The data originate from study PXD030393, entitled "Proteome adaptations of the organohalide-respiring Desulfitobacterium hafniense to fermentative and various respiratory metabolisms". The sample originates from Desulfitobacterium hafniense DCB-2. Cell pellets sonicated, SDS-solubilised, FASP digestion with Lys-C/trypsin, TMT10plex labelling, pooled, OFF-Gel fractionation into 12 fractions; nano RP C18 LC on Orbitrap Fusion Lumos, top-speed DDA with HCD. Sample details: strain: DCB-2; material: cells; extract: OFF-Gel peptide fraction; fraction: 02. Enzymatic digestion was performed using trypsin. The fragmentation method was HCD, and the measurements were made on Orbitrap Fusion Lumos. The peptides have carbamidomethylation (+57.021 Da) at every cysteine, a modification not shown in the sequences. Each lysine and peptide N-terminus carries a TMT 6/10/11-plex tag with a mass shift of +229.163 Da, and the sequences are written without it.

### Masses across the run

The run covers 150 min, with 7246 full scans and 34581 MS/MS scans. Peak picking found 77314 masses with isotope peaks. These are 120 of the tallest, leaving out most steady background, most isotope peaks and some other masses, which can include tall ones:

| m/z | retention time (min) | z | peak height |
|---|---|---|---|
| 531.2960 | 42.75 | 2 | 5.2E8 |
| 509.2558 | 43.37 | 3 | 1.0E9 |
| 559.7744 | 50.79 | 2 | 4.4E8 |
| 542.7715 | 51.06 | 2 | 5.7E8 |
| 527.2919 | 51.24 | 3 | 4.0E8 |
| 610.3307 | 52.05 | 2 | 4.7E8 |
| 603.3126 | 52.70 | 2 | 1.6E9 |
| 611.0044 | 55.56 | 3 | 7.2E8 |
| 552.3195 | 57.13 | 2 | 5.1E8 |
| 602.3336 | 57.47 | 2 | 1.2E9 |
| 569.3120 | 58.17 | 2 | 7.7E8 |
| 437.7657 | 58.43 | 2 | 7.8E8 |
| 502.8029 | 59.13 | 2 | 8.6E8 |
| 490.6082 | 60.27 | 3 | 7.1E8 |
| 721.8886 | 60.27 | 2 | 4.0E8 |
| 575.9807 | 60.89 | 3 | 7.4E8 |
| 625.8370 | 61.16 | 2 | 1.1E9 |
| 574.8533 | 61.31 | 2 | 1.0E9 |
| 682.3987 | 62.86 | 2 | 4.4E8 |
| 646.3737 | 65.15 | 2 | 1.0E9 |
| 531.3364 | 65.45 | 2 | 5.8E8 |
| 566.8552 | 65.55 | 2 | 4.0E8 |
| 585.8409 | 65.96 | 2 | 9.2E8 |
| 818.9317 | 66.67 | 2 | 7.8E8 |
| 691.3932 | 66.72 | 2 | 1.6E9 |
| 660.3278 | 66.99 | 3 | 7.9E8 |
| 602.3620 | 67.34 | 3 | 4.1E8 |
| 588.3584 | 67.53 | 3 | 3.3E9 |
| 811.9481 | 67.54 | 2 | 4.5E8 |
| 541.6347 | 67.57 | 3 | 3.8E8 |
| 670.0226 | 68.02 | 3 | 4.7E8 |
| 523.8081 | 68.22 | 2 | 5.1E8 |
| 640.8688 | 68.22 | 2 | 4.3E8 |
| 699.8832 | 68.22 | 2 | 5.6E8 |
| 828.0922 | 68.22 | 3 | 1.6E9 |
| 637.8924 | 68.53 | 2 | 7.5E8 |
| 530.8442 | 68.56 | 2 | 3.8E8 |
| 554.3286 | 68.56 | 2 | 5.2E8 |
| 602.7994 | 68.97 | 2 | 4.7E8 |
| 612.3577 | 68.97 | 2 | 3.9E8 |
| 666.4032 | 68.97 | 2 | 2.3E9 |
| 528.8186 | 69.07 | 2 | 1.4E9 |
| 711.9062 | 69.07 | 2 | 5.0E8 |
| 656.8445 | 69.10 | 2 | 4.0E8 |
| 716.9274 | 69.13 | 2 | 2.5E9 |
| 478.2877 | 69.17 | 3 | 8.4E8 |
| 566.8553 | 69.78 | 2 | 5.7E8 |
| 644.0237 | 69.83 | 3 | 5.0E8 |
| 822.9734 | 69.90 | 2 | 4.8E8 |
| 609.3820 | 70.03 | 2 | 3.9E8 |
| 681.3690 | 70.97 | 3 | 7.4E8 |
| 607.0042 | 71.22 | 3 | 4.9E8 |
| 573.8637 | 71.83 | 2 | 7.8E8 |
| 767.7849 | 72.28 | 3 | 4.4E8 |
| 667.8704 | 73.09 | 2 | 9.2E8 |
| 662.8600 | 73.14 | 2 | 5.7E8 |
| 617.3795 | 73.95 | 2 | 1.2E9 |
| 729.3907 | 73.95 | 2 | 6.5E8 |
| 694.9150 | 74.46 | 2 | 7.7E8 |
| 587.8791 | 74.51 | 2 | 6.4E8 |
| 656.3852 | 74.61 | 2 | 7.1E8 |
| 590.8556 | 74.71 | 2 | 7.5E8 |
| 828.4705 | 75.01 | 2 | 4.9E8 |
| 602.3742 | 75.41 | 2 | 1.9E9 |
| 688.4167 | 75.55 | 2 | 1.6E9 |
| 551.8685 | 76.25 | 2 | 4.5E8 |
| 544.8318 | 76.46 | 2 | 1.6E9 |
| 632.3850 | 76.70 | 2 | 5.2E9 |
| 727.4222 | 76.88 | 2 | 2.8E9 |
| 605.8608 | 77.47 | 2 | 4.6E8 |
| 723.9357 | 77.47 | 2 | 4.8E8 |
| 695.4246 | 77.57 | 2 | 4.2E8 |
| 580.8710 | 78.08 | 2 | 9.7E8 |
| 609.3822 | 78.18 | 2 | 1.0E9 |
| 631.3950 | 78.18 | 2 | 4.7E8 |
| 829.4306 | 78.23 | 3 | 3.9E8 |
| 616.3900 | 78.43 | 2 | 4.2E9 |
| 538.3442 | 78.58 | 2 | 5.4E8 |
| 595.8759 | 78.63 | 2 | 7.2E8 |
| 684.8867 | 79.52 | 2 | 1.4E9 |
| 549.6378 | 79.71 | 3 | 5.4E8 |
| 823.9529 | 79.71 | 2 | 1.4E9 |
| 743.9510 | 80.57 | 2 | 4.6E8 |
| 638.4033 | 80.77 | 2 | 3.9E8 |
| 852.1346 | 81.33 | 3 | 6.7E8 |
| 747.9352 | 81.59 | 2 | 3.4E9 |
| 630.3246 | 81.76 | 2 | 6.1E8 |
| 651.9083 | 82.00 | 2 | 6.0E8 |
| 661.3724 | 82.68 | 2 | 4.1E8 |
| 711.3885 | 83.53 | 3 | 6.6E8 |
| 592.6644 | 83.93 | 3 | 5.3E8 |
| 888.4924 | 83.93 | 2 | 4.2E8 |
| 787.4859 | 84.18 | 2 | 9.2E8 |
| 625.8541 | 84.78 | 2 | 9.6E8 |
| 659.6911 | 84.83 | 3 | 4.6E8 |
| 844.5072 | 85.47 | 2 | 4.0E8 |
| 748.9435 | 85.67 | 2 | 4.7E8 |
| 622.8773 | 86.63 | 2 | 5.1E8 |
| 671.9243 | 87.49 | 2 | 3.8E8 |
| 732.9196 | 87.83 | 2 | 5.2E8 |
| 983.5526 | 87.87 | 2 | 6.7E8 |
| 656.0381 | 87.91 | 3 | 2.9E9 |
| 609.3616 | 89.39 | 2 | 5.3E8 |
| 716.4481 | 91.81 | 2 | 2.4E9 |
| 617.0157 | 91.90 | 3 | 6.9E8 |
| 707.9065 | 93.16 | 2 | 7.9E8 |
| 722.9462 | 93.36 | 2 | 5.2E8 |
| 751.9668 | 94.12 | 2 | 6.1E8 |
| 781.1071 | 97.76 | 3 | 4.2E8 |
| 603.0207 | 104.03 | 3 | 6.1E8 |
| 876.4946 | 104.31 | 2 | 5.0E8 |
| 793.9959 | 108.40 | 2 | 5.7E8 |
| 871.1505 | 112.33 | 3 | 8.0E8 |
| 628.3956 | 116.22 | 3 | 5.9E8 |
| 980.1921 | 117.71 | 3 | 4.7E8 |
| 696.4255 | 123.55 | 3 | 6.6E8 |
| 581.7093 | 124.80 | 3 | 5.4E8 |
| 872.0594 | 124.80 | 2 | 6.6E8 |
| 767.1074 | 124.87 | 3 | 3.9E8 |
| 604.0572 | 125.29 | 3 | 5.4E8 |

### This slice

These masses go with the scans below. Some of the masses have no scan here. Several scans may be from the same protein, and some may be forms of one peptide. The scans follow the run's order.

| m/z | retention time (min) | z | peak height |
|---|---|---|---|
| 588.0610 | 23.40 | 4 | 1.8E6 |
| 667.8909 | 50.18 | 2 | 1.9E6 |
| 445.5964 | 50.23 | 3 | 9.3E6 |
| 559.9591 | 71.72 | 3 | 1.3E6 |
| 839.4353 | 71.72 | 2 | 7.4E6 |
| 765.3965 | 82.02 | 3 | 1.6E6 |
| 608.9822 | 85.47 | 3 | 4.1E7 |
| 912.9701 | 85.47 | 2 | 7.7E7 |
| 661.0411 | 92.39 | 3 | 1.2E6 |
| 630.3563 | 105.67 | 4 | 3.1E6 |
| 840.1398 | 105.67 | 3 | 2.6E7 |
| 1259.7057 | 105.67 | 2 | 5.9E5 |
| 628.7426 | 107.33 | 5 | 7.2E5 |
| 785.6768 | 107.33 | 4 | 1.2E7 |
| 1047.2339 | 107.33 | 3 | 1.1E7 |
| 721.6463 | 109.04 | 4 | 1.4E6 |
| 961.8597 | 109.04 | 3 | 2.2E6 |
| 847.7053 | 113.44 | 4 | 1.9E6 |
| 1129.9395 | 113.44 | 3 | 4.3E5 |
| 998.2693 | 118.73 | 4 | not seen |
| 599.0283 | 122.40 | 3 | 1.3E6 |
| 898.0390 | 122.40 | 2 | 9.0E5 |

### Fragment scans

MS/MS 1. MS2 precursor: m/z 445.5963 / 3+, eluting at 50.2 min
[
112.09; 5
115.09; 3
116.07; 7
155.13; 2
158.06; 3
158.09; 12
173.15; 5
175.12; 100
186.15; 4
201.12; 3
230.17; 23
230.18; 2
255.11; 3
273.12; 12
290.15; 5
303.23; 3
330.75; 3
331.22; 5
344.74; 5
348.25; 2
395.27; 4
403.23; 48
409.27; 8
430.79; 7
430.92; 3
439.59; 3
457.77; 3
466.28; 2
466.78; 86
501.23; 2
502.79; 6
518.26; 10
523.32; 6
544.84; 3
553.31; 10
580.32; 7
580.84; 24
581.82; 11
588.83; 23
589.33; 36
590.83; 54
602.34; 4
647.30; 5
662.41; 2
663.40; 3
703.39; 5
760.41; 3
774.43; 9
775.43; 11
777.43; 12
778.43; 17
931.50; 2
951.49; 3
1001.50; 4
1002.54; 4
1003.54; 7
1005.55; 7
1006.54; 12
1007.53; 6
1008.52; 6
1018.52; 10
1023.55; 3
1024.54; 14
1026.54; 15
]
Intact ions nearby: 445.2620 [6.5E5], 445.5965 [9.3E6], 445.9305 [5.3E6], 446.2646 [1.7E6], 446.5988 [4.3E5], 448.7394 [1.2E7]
Assigned peaks: 112.09: imm R-NH3 | 158.09: y1-NH3 | 175.12: y1 | 230.17: cleaved tag | 273.12: y2-NH3 | 290.15: y2 | 303.23: a1 | 331.22: b1 | 344.74: b2++ | 403.23: y3 | 409.27: b3++ | 439.59: precursor-H2O+++ | 457.77: b4-H2O++ | 466.78: b4++ | 501.23: y4-NH3 | 502.79: y6++ | 518.26: y4 | 523.32: b5++ | 580.84: b6++ | 602.34: KED internal | 647.30: y5
Interpretation: TKEDIDR
Conf.: almost certain, 99%
Could also be: none

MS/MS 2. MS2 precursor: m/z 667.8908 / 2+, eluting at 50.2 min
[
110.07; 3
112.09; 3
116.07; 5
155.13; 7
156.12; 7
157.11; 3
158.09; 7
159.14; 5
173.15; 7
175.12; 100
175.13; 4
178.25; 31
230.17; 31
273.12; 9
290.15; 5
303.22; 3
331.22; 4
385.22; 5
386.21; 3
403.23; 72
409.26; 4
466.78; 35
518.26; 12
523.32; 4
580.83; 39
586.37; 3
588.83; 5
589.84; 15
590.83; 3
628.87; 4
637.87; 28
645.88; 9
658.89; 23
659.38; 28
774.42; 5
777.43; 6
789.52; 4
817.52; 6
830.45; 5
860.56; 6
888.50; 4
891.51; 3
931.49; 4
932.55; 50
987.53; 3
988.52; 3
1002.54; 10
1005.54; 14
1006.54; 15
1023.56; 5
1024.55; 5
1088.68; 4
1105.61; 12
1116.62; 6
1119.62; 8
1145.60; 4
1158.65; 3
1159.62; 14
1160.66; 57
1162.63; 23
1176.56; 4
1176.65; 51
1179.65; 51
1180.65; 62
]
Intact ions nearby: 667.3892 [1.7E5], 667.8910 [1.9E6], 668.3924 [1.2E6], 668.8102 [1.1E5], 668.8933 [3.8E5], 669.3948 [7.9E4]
The same neutral mass as scan 1, at another charge and at about the same time. The peaks in common include that scan's b1, b4++, b5++, b6++, y1, y2, y3 and y4.
Assigned peaks: 112.09: imm R-NH3 | 157.11: y1-H2O | 158.09: y1-NH3 | 175.12: y1 | 230.17: cleaved tag | 273.12: y2-NH3 | 290.15: y2 | 303.22: a1 | 331.22: b1 | 385.22: y3-H2O | 386.21: y3-NH3 | 403.23: y3 | 466.78: b4++ | 518.26: y4 | 523.32: b5++ | 580.83: b6++ | 658.89: precursor-H2O++ | 659.38: precursor-NH3++ | 789.52: a3 | 817.52: b3 | 932.55: b4 | 987.53: y6-NH3 | 1160.66: b6
Interpretation: TKEDIDR
Conf.: highly likely, 90%
Could also be: none

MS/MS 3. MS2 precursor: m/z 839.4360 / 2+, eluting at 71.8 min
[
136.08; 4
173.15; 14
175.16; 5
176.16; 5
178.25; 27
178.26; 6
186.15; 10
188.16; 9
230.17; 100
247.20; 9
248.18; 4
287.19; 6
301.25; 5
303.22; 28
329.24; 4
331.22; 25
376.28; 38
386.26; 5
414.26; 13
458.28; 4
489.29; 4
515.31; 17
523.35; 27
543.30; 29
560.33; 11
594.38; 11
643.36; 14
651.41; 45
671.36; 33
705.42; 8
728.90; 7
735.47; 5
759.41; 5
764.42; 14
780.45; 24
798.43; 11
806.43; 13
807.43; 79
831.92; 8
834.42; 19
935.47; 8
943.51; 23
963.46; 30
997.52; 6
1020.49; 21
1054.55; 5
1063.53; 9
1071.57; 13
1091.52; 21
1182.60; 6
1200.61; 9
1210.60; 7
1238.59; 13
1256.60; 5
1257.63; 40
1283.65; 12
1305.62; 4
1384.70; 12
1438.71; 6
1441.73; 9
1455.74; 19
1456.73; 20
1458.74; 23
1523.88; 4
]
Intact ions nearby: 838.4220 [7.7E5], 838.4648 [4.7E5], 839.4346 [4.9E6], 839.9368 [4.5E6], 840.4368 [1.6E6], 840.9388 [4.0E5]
Assigned peaks: 136.08: imm Y | 230.17: cleaved tag | 303.22: a1 | 331.22: b1 | 376.28: y1 | 414.26: b2-CH4SO | 523.35: y2 | 543.30: b3-CH4SO | 594.38: y3 | 651.41: y4 | 671.36: b4-CH4SO | 780.45: y5 | 807.43: precursor-CH4SO++ | 834.42: b5-CH4SO | 943.51: y6 | 963.46: b6-CH4SO | 1020.49: b7-CH4SO | 1054.55: y7-NH3 | 1071.57: y7 | 1091.52: b8-CH4SO | 1182.60: y8-H2O | 1200.61: y8 | 1238.59: b9-CH4SO | 1283.65: y9-CH4SO
Interpretation: TM[+15.9949]EQYEGAFK
Conf.: almost certain, 99%
Could also be: none

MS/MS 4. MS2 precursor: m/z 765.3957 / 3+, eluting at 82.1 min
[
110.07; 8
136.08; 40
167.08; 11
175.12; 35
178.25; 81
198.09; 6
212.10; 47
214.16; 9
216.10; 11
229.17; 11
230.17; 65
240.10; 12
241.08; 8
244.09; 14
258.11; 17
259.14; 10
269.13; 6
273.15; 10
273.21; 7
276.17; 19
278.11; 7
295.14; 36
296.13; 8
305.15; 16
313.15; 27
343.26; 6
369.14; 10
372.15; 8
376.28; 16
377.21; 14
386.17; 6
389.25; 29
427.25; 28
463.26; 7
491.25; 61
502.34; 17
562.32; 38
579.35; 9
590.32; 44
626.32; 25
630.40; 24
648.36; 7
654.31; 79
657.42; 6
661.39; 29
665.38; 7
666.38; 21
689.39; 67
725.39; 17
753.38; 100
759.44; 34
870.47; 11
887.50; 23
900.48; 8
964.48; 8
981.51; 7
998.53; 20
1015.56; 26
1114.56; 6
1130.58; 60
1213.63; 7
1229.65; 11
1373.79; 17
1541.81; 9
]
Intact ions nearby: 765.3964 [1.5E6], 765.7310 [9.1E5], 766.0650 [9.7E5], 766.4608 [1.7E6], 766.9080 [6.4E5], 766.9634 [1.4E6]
Assigned peaks: 136.08: imm Y | 175.12: y1 | 198.09: NT-H2O internal | 212.10: PN internal | 216.10: NT internal | 230.17: cleaved tag | 240.10: QE-H2O internal | 244.09: DQ internal | 258.11: QE internal | 259.14: y2-NH3 | 276.17: y2 | 278.11: NY internal | 295.14: PNT-H2O internal | 313.15: PNT internal | 372.15: DQQ internal | 377.21: b1 | 386.17: QQE internal | 389.25: y3 | 427.25: b2-CH4SO | 463.26: a2 | 491.25: b2 | 502.34: y4 | 590.32: b3-CH4SO | 626.32: a3 | 630.40: y5 | 654.31: b3 | 689.39: b4-CH4SO | 725.39: a4 | 753.38: b4 | 759.44: y6 | 870.47: y7-NH3 | 887.50: y7 | 900.48: b6-CH4SO | 964.48: b6 | 998.53: y8-NH3 | 1015.56: y8 | 1130.58: y9 | 1229.65: y10 | 1541.81: y13
Interpretation: M[+15.9949]NYVPNTVDQQEQILTR
Conf.: almost certain, 99%
Could also be: none

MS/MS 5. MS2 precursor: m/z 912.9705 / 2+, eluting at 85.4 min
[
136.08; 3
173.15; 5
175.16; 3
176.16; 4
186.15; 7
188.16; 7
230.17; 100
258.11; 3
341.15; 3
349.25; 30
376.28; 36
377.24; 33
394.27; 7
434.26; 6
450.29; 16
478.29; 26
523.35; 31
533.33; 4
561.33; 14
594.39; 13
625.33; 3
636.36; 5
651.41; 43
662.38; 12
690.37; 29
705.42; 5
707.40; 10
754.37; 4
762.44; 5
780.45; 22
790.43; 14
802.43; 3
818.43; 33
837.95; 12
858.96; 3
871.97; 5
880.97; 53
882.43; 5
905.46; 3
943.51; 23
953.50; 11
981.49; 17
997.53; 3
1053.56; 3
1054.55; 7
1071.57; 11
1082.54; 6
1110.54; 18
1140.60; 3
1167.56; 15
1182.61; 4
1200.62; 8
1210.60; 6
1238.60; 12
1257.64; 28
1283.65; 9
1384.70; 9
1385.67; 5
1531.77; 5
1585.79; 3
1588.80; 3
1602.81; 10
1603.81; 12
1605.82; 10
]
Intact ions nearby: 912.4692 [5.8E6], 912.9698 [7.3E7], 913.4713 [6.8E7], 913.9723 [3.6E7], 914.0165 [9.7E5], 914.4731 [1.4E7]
Against scan 3, this peptide measures about 147.07 Da heavier. Shared peaks include that scan's y1, y2, y3, y4, y5, y6, y7 and y8. Shifted by that mass: scan 3's b1 to 478.29 (b2 here).
Assigned peaks: 136.08: imm Y | 230.17: cleaved tag | 258.11: EGA internal | 349.25: a1 | 376.28: y1 | 377.24: b1 | 450.29: a2 | 478.29: b2 | 523.35: y2 | 561.33: b3-CH4SO | 594.39: y3 | 625.33: b3 | 651.41: y4 | 690.37: b4-CH4SO | 754.37: b4 | 762.44: y5-H2O | 780.45: y5 | 818.43: b5-CH4SO | 880.97: precursor-CH4SO++ | 882.43: b5 | 943.51: y6 | 981.49: b6-CH4SO | 1053.56: y7-H2O | 1054.55: y7-NH3 | 1071.57: y7 | 1110.54: b7-CH4SO | 1167.56: b8-CH4SO | 1182.61: y8-H2O | 1200.62: y8 | 1238.60: b9-CH4SO | 1283.65: y9-CH4SO | 1384.70: y10-CH4SO | 1385.67: b10-CH4SO
Interpretation: FTM[+15.9949]EQYEGAFK
Conf.: almost certain, 99%
Could also be: none

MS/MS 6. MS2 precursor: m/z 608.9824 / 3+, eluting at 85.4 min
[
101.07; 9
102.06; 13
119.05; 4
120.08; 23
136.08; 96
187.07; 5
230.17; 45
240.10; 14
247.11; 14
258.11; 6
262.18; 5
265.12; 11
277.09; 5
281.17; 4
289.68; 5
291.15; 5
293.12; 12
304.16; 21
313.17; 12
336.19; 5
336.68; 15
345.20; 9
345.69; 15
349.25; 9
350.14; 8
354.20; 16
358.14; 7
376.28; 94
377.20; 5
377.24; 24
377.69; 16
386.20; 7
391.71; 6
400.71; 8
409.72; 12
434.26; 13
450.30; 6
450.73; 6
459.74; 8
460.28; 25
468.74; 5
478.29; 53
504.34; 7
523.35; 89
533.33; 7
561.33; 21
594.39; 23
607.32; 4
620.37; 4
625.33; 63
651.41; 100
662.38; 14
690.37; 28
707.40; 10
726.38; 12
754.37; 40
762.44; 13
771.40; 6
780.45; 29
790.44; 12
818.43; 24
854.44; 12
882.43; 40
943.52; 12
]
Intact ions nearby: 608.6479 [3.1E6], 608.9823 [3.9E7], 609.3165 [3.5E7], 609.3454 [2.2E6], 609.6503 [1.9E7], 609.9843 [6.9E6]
Same neutral mass as scan 5, at another charge and at about the same time. The peaks in common include scan 5's b4, b5, y1, y2, y3, y4, y5 and y6.
Assigned peaks: 101.07: imm Q | 102.06: imm E | 120.08: imm F | 136.08: imm Y | 187.07: EG internal | 230.17: cleaved tag | 240.10: EQ-H2O internal | 258.11: EQ internal | 262.18: y2++ | 265.12: YE-CO internal | 277.09: M[+15.9949]E internal | 293.12: YE internal | 349.25: a1 | 350.14: YEG internal | 376.28: y1 | 377.24: b1 | 450.30: a2 | 460.28: b2-H2O | 478.29: b2 | 523.35: y2 | 561.33: b3-CH4SO | 594.39: y3 | 607.32: b3-H2O | 625.33: b3 | 651.41: y4 | 690.37: b4-CH4SO | 726.38: a4 | 754.37: b4 | 762.44: y5-H2O | 780.45: y5 | 818.43: b5-CH4SO | 854.44: a5 | 882.43: b5 | 943.52: y6
Interpretation: FTM[+15.9949]EQYEGAFK
Conf.: almost certain, 99%
Could also be: none

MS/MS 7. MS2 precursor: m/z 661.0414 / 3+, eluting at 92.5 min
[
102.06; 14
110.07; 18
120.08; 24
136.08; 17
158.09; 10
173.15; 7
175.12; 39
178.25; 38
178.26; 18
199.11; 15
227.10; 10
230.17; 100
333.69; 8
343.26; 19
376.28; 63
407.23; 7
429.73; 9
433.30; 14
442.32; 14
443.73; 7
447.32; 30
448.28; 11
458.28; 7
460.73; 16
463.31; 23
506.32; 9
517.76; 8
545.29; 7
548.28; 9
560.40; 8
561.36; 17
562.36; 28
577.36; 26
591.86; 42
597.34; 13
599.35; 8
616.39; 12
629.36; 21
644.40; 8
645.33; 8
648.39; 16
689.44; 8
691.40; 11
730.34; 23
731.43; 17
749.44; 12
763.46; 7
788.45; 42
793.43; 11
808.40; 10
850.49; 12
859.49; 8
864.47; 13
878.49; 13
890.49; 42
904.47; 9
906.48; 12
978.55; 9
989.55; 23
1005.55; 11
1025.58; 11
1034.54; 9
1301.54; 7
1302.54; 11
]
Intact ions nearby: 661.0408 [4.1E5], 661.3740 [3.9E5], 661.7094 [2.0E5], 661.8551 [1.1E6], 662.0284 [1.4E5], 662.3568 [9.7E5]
Assigned peaks: 102.06: imm E | 120.08: imm F | 230.17: cleaved tag | 343.26: b1 | 376.28: y1 | 442.32: b2 | 447.32: y2 | 560.40: y3 | 616.39: b4 | 689.44: y4 | 763.46: b5 | 850.49: b6 | 978.55: b8
Interpretation: LVSSFSAGNAEEIAK
Conf.: almost certain, 99%
Could also be: none

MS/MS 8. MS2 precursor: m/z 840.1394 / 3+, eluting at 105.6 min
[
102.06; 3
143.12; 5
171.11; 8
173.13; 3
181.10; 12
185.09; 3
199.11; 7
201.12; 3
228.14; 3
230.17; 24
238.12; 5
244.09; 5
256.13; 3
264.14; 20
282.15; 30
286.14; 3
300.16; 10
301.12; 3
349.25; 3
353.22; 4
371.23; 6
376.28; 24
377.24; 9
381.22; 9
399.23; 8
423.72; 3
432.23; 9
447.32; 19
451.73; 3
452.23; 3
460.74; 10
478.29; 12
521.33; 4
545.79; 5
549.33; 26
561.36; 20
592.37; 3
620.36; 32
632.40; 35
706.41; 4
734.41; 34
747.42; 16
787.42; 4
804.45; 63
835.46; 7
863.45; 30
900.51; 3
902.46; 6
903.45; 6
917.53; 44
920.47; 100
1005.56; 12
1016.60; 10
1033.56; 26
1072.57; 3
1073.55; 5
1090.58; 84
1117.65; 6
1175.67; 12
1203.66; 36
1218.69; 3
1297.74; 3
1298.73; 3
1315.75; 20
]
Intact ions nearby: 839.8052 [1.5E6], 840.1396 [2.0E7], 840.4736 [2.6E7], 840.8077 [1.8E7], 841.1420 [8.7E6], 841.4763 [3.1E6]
Assigned peaks: 102.06: imm E | 143.12: GI-CO internal | 171.11: GI internal | 173.13: TV-CO internal | 181.10: PT-H2O internal | 199.11: PT internal | 201.12: TV internal | 228.14: GIG internal | 230.17: cleaved tag | 244.09: NE internal | 282.15: EGI-H2O internal | 286.14: IGD internal | 300.16: EGI internal | 301.12: NEG internal | 349.25: a1 | 371.23: TVIG internal | 376.28: y1 | 377.24: b1 | 399.23: PTTV internal | 447.32: y2 | 478.29: b2 | 521.33: a3 | 549.33: b3 | 561.36: y3 | 592.37: a4 | 620.36: b4 | 632.40: y4 | 706.41: y12-NH3++ | 734.41: b5 | 747.42: y5 | 787.42: y6-NH3 | 804.45: y6 | 835.46: a6 | 863.45: b6 | 900.51: y7-NH3 | 902.46: b7-H2O | 903.45: b7-NH3 | 917.53: y7 | 920.47: b7 | 1005.56: a8 | 1016.60: y8 | 1033.56: b8 | 1072.57: b9-H2O | 1073.55: b9-NH3 | 1090.58: b9 | 1117.65: y9 | 1175.67: a10 | 1203.66: b10 | 1218.69: y10 | 1297.74: y11-H2O | 1298.73: y11-NH3 | 1315.75: y11
Interpretation: FTAANEGIGLPTTVIGDANAK
Conf.: almost certain, 99%
Could also be: none

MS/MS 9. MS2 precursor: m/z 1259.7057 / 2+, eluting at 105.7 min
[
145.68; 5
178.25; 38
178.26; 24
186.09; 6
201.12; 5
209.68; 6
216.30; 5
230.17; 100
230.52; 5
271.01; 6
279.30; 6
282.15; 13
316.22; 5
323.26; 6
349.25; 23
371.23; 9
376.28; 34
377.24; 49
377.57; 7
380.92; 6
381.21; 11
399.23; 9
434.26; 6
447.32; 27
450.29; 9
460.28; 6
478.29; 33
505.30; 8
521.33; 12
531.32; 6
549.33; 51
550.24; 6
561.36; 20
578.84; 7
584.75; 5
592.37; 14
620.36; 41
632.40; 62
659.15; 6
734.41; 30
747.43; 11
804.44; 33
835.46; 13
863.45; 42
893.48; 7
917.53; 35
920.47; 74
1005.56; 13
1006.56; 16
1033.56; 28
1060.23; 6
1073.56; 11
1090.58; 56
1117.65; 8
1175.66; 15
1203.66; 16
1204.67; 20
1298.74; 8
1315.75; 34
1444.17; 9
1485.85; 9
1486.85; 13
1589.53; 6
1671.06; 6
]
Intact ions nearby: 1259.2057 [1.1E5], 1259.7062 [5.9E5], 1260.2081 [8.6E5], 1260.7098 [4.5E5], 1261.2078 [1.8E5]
Same neutral mass as scan 8, at another charge and at about the same time. Recurring here: scan 8's y2, y3, y4, y5, y6, y7, y9 and y11.
Assigned peaks: 186.09: AN internal | 201.12: TV internal | 230.17: cleaved tag | 349.25: a1 | 371.23: TVIG internal | 376.28: y1 | 377.24: b1 | 399.23: PTTV internal | 447.32: y2 | 450.29: a2 | 460.28: b2-H2O | 478.29: b2 | 521.33: a3 | 531.32: b3-H2O | 549.33: b3 | 561.36: y3 | 592.37: a4 | 620.36: b4 | 632.40: y4 | 734.41: b5 | 747.43: y5 | 804.44: y6 | 835.46: a6 | 863.45: b6 | 917.53: y7 | 920.47: b7 | 1005.56: a8 | 1006.56: a8 isotope | 1033.56: b8 | 1073.56: b9-NH3 | 1090.58: b9 | 1117.65: y9 | 1175.66: a10 | 1203.66: b10 | 1204.67: b10 isotope | 1315.75: y11 | 1485.85: y13 | 1486.85: y13 isotope
Interpretation: FTAANEGIGLPTTVIGDANAK
Conf.: almost certain, 99%
Could also be: none

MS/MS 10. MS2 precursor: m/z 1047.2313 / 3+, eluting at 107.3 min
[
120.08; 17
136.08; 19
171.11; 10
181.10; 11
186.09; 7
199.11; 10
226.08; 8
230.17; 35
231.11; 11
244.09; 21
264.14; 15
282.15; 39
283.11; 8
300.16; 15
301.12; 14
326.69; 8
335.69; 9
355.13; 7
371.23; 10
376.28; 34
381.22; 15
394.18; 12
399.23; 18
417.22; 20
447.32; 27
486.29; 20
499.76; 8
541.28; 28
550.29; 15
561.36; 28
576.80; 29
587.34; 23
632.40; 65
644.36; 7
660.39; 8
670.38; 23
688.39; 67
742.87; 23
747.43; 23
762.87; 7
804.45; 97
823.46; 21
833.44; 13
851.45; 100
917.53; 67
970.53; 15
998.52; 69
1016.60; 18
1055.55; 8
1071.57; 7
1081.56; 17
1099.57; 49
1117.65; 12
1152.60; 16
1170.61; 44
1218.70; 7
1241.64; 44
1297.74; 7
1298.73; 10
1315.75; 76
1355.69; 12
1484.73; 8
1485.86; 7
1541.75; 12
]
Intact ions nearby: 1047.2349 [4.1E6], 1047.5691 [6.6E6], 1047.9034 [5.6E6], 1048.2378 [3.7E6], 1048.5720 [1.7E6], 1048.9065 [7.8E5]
Against scan 9, the neutral mass is about 621.28 Da heavier. Recurring here: that scan's y3, y4, y5, y6, y7, y9, y11 and y13. Shifted by that mass: that scan's b1 to 998.52 (b7 here), b2 to 1099.57 (b8 here), b3 to 1170.61 (b9 here), b4 to 1241.64 (b10 here), b5 to 1355.69 (b11 here).
Assigned peaks: 120.08: imm F | 136.08: imm Y | 171.11: GI internal | 181.10: PT-H2O internal | 186.09: GQ internal | 199.11: PT internal | 226.08: NE-H2O internal | 230.17: cleaved tag | 244.09: NE internal | 282.15: EGI-H2O internal | 283.11: NEG-H2O internal | 300.16: EGI internal | 301.12: NEG internal | 371.23: TVIG internal | 376.28: y1 | 399.23: PTTV internal | 447.32: y2 | 486.29: b3 | 561.36: y3 | 587.34: b4 | 632.40: y4 | 660.39: a5 | 670.38: b5-H2O | 688.39: b5 | 747.43: y5 | 804.45: y6 | 823.46: a6 | 833.44: b6-H2O | 851.45: b6 | 917.53: y7 | 970.53: a7 | 998.52: b7 | 1016.60: y8 | 1071.57: a8 | 1081.56: b8-H2O | 1099.57: b8 | 1117.65: y9 | 1152.60: b9-H2O | 1170.61: b9 | 1218.70: y10 | 1241.64: b10 | 1297.74: y11-H2O | 1298.73: y11-NH3 | 1315.75: y11 | 1355.69: b11 | 1484.73: b12 | 1485.86: y13 | 1541.75: b13
Interpretation: AGQTTYFTAANEGIGLPTTVIGDANAK
Conf.: almost certain, 99%
Could also be: none

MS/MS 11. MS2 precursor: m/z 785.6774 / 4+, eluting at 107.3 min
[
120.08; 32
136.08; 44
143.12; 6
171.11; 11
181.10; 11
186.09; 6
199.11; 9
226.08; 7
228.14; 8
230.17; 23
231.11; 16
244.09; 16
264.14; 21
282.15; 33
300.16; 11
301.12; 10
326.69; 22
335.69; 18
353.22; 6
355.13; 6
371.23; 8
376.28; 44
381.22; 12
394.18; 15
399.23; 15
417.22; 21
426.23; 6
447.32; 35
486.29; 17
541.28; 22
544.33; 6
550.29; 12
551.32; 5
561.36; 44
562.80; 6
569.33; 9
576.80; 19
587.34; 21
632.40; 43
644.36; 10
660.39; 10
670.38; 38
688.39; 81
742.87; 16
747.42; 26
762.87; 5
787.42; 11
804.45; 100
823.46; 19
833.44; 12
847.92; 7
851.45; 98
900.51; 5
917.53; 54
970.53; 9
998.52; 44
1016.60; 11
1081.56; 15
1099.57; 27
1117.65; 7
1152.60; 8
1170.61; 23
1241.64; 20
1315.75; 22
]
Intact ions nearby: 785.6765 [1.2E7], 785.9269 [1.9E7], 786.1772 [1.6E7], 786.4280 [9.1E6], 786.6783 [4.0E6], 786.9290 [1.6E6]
Same neutral mass as scan 10, at another charge and at about the same time. Recurring here: that scan's y3, y4, y5, y6, y7, y8, y9 and y11.
Assigned peaks: 120.08: imm F | 136.08: imm Y | 143.12: GI-CO internal | 171.11: GI internal | 181.10: PT-H2O internal | 186.09: GQ internal | 199.11: PT internal | 226.08: NE-H2O internal | 228.14: GIG internal | 230.17: cleaved tag | 244.09: NE internal | 282.15: EGI-H2O internal | 300.16: EGI internal | 301.12: NEG internal | 371.23: TVIG internal | 376.28: y1 | 399.23: PTTV internal | 447.32: y2 | 486.29: b3 | 544.33: y3-NH3 | 561.36: y3 | 569.33: b4-H2O | 587.34: b4 | 632.40: y4 | 660.39: a5 | 670.38: b5-H2O | 688.39: b5 | 747.42: y5 | 787.42: y6-NH3 | 804.45: y6 | 823.46: a6 | 833.44: b6-H2O | 851.45: b6 | 900.51: y7-NH3 | 917.53: y7 | 970.53: a7 | 998.52: b7 | 1016.60: y8 | 1081.56: b8-H2O | 1099.57: b8 | 1117.65: y9 | 1152.60: b9-H2O | 1170.61: b9 | 1241.64: b10 | 1315.75: y11
Interpretation: AGQTTYFTAANEGIGLPTTVIGDANAK
Conf.: almost certain, 99%
Could also be: none

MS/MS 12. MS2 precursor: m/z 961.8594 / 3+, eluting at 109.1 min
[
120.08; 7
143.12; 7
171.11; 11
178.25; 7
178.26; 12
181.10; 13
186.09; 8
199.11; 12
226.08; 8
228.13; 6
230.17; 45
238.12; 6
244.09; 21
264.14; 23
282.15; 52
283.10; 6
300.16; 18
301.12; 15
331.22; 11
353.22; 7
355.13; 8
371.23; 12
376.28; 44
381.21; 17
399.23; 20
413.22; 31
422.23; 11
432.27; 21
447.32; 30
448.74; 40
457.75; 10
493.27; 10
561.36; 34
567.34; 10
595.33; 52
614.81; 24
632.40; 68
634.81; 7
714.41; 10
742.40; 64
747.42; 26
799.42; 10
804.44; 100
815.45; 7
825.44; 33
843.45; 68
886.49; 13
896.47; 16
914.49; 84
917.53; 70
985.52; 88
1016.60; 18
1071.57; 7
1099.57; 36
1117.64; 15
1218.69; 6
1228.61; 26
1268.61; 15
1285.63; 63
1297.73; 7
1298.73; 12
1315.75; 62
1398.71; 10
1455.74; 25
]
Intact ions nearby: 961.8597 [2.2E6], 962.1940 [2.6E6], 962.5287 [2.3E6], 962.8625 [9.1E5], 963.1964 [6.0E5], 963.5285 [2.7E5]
Compared with scan 10, the neutral mass is about 256.12 Da lighter. The peaks in common include that scan's y4, y5, y6, y7, y8, y9, y10 and y11. Shifted by that mass: that scan's b4 to 331.22 (b1 here), b5 to 432.27 (b2 here), b6 to 595.33 (b3 here), b7 to 742.40 (b4 here), b8 to 843.45 (b5 here).
Assigned peaks: 120.08: imm F | 143.12: GI-CO internal | 171.11: GI internal | 181.10: PT-H2O internal | 186.09: AN internal | 199.11: PT internal | 226.08: NE-H2O internal | 228.13: GIG internal | 230.17: cleaved tag | 244.09: NE internal | 282.15: EGI-H2O internal | 283.10: NEG-H2O internal | 300.16: EGI internal | 301.12: NEG internal | 331.22: b1 | 371.23: TVIG internal | 376.28: y1 | 399.23: PTTV internal | 432.27: b2 | 447.32: y2 | 561.36: y3 | 567.34: a3 | 595.33: b3 | 632.40: y4 | 714.41: a4 | 742.40: b4 | 747.42: y5 | 804.44: y6 | 815.45: a5 | 825.44: b5-H2O | 843.45: b5 | 886.49: a6 | 896.47: b6-H2O | 914.49: b6 | 917.53: y7 | 985.52: b7 | 1016.60: y8 | 1071.57: a8 | 1099.57: b8 | 1117.64: y9 | 1218.69: y10 | 1228.61: b9 | 1268.61: b10-NH3 | 1285.63: b10 | 1297.73: y11-H2O | 1298.73: y11-NH3 | 1315.75: y11 | 1398.71: b11 | 1455.74: b12
Interpretation: TTYFTAANEGIGLPTTVIGDANAK
Conf.: almost certain, 99%
Could also be: none

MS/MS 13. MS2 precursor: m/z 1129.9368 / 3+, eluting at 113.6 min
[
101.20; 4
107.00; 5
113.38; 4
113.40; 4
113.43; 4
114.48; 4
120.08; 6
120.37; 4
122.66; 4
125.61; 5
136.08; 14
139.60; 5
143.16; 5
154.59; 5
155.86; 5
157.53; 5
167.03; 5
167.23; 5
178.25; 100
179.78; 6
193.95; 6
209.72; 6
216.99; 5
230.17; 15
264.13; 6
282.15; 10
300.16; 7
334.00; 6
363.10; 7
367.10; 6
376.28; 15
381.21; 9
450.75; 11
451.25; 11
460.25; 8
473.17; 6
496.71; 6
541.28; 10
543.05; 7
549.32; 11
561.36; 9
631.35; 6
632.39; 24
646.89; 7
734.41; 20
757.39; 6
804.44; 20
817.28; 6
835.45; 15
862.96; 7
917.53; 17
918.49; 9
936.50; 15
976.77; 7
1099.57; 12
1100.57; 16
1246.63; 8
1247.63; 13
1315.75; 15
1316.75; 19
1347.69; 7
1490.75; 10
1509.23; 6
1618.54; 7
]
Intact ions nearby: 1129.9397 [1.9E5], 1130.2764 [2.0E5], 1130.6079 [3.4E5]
Against scan 11, this peptide measures about 248.11 Da heavier. Shared peaks include scan 11's y1, y3, y4, y6, y7 and y11. Shifted by that mass: that scan's b3 to 734.41 (b5 here), b4 to 835.45 (b6 here), b5 to 936.50 (b7 here), b6 to 1099.57 (b8 here), b7 to 1246.63 (b9 here).
Assigned peaks: 120.08: imm F | 136.08: imm Y | 230.17: cleaved tag | 282.15: EGI-H2O internal | 300.16: EGI internal | 376.28: y1 | 549.32: b3 | 561.36: y3 | 632.39: y4 | 734.41: b5 | 804.44: y6 | 835.45: b6 | 917.53: y7 | 918.49: b7-H2O | 936.50: b7 | 1099.57: b8 | 1246.63: b9 | 1315.75: y11 | 1316.75: y11 isotope | 1347.69: b10
Interpretation: TFAGQTTYFTAANEGIGLPTTVIGDANAK
Conf.: highly likely, 90%
Could also be: none

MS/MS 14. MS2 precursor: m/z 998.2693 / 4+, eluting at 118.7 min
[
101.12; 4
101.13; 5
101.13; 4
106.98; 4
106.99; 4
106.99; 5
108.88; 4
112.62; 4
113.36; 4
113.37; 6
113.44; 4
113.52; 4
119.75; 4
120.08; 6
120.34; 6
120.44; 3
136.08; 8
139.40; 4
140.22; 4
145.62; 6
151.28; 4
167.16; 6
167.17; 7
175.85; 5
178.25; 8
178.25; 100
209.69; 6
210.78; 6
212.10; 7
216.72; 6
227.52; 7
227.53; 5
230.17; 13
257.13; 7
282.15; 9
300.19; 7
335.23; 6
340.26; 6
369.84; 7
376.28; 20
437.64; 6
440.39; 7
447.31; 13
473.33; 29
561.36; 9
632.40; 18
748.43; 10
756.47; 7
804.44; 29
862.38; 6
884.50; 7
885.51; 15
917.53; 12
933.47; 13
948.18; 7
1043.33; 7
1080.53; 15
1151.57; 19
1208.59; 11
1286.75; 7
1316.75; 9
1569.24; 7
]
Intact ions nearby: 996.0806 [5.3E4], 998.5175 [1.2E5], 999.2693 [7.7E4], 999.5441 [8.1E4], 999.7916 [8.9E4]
Against scan 13, the neutral mass is about 602.26 Da heavier. The peaks in common include that scan's y1, y3, y4, y6 and y7. Shifted by that mass: scan 13's b3 to 1151.57 (b8 here).
Assigned peaks: 120.08: imm F | 136.08: imm Y | 230.17: cleaved tag | 257.13: AGQ internal | 376.28: y1 | 447.31: y2 | 561.36: y3 | 632.40: y4 | 804.44: y6 | 917.53: y7 | 933.47: b6 | 1080.53: b7 | 1151.57: b8 | 1208.59: b9
Interpretation: TNSWNTFAGQTTYFTAANEGIGLPTTVIGDANAK
Conf.: highly likely, 90%
Could also be: none

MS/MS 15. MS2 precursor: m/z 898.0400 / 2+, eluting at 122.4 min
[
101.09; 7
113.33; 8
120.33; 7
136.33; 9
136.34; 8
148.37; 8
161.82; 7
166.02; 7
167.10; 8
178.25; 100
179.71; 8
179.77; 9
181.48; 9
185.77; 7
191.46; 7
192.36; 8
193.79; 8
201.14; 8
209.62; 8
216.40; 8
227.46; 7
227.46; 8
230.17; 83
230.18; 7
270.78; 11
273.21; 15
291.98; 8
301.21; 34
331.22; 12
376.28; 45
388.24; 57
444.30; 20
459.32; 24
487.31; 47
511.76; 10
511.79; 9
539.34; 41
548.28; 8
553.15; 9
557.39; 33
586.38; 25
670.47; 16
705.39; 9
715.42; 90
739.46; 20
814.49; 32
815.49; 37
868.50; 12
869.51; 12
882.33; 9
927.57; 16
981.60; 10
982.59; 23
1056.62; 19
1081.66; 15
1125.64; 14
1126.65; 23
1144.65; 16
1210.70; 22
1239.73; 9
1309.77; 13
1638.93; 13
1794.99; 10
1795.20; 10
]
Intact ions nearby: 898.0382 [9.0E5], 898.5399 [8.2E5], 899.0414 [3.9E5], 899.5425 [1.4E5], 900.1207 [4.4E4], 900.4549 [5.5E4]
Assigned peaks: 230.17: cleaved tag | 273.21: a1 | 301.21: b1 | 376.28: y1 | 388.24: b2 | 459.32: a3 | 487.31: b3 | 539.34: y2 | 586.38: b4 | 715.42: b5 | 739.46: y4 | 814.49: b6 | 868.50: y5 | 869.51: y5 isotope | 927.57: b7 | 1056.62: b8 | 1125.64: b9-H2O
Interpretation: ASVVQ[+0.9840]VLESIYK
Conf.: almost certain, 99%
Could also be: none

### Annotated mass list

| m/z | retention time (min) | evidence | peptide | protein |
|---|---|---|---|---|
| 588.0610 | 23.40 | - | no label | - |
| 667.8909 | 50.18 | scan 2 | TKEDIDR | gcvPA |
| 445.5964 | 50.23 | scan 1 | TKEDIDR | gcvPA |
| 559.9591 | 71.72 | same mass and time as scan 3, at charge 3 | TM[+15.9949]EQYEGAFK | Basic membrane lipoprotein (B8FSS9) |
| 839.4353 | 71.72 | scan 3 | TM[+15.9949]EQYEGAFK | Basic membrane lipoprotein (B8FSS9) |
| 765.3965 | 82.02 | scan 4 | M[+15.9949]NYVPNTVDQQEQILTR | gcvPA |
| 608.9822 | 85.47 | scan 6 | FTM[+15.9949]EQYEGAFK | Basic membrane lipoprotein (B8FSS9) |
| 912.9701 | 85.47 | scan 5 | FTM[+15.9949]EQYEGAFK | Basic membrane lipoprotein (B8FSS9) |
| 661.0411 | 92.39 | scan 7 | LVSSFSAGNAEEIAK | Fumarate reductase/succinate dehydrogenase flavoprotein domain protein (B8FPE6) |
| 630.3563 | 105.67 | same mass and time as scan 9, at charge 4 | FTAANEGIGLPTTVIGDANAK | Basic membrane lipoprotein (B8FSS9) |
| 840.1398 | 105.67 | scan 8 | FTAANEGIGLPTTVIGDANAK | Basic membrane lipoprotein (B8FSS9) |
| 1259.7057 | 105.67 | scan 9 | FTAANEGIGLPTTVIGDANAK | Basic membrane lipoprotein (B8FSS9) |
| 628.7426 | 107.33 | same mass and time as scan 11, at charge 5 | AGQTTYFTAANEGIGLPTTVIGDANAK | Basic membrane lipoprotein (B8FSS9) |
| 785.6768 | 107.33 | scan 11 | AGQTTYFTAANEGIGLPTTVIGDANAK | Basic membrane lipoprotein (B8FSS9) |
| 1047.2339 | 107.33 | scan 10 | AGQTTYFTAANEGIGLPTTVIGDANAK | Basic membrane lipoprotein (B8FSS9) |
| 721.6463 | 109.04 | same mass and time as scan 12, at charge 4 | TTYFTAANEGIGLPTTVIGDANAK | Basic membrane lipoprotein (B8FSS9) |
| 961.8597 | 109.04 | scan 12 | TTYFTAANEGIGLPTTVIGDANAK | Basic membrane lipoprotein (B8FSS9) |
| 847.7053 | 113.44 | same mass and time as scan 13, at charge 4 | TFAGQTTYFTAANEGIGLPTTVIGDANAK | Basic membrane lipoprotein (B8FSS9) |
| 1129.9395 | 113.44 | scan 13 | TFAGQTTYFTAANEGIGLPTTVIGDANAK | Basic membrane lipoprotein (B8FSS9) |
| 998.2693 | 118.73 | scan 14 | TNSWNTFAGQTTYFTAANEGIGLPTTVIGDANAK | Basic membrane lipoprotein (B8FSS9) |
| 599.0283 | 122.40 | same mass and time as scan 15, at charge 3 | ASVVQ[+0.9840]VLESIYK | Basic membrane lipoprotein (B8FSS9) |
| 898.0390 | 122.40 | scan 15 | ASVVQ[+0.9840]VLESIYK | Basic membrane lipoprotein (B8FSS9) |

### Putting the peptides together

- Scans 1, 2 and 4: 2 peptides of Probable glycine dehydrogenase (decarboxylating) subunit 1 (gcvPA, B8FT31). These scans cover residues 1-17 and 431-437 of its 446 residues.
- Scans 3, 5, 6, 8, 9, 10, 11, 12, 13, 14 and 15: 8 peptides of Basic membrane lipoprotein (Dhaf_2259, B8FSS9). These scans cover residues 290-335 and 343-353 of its 394 residues.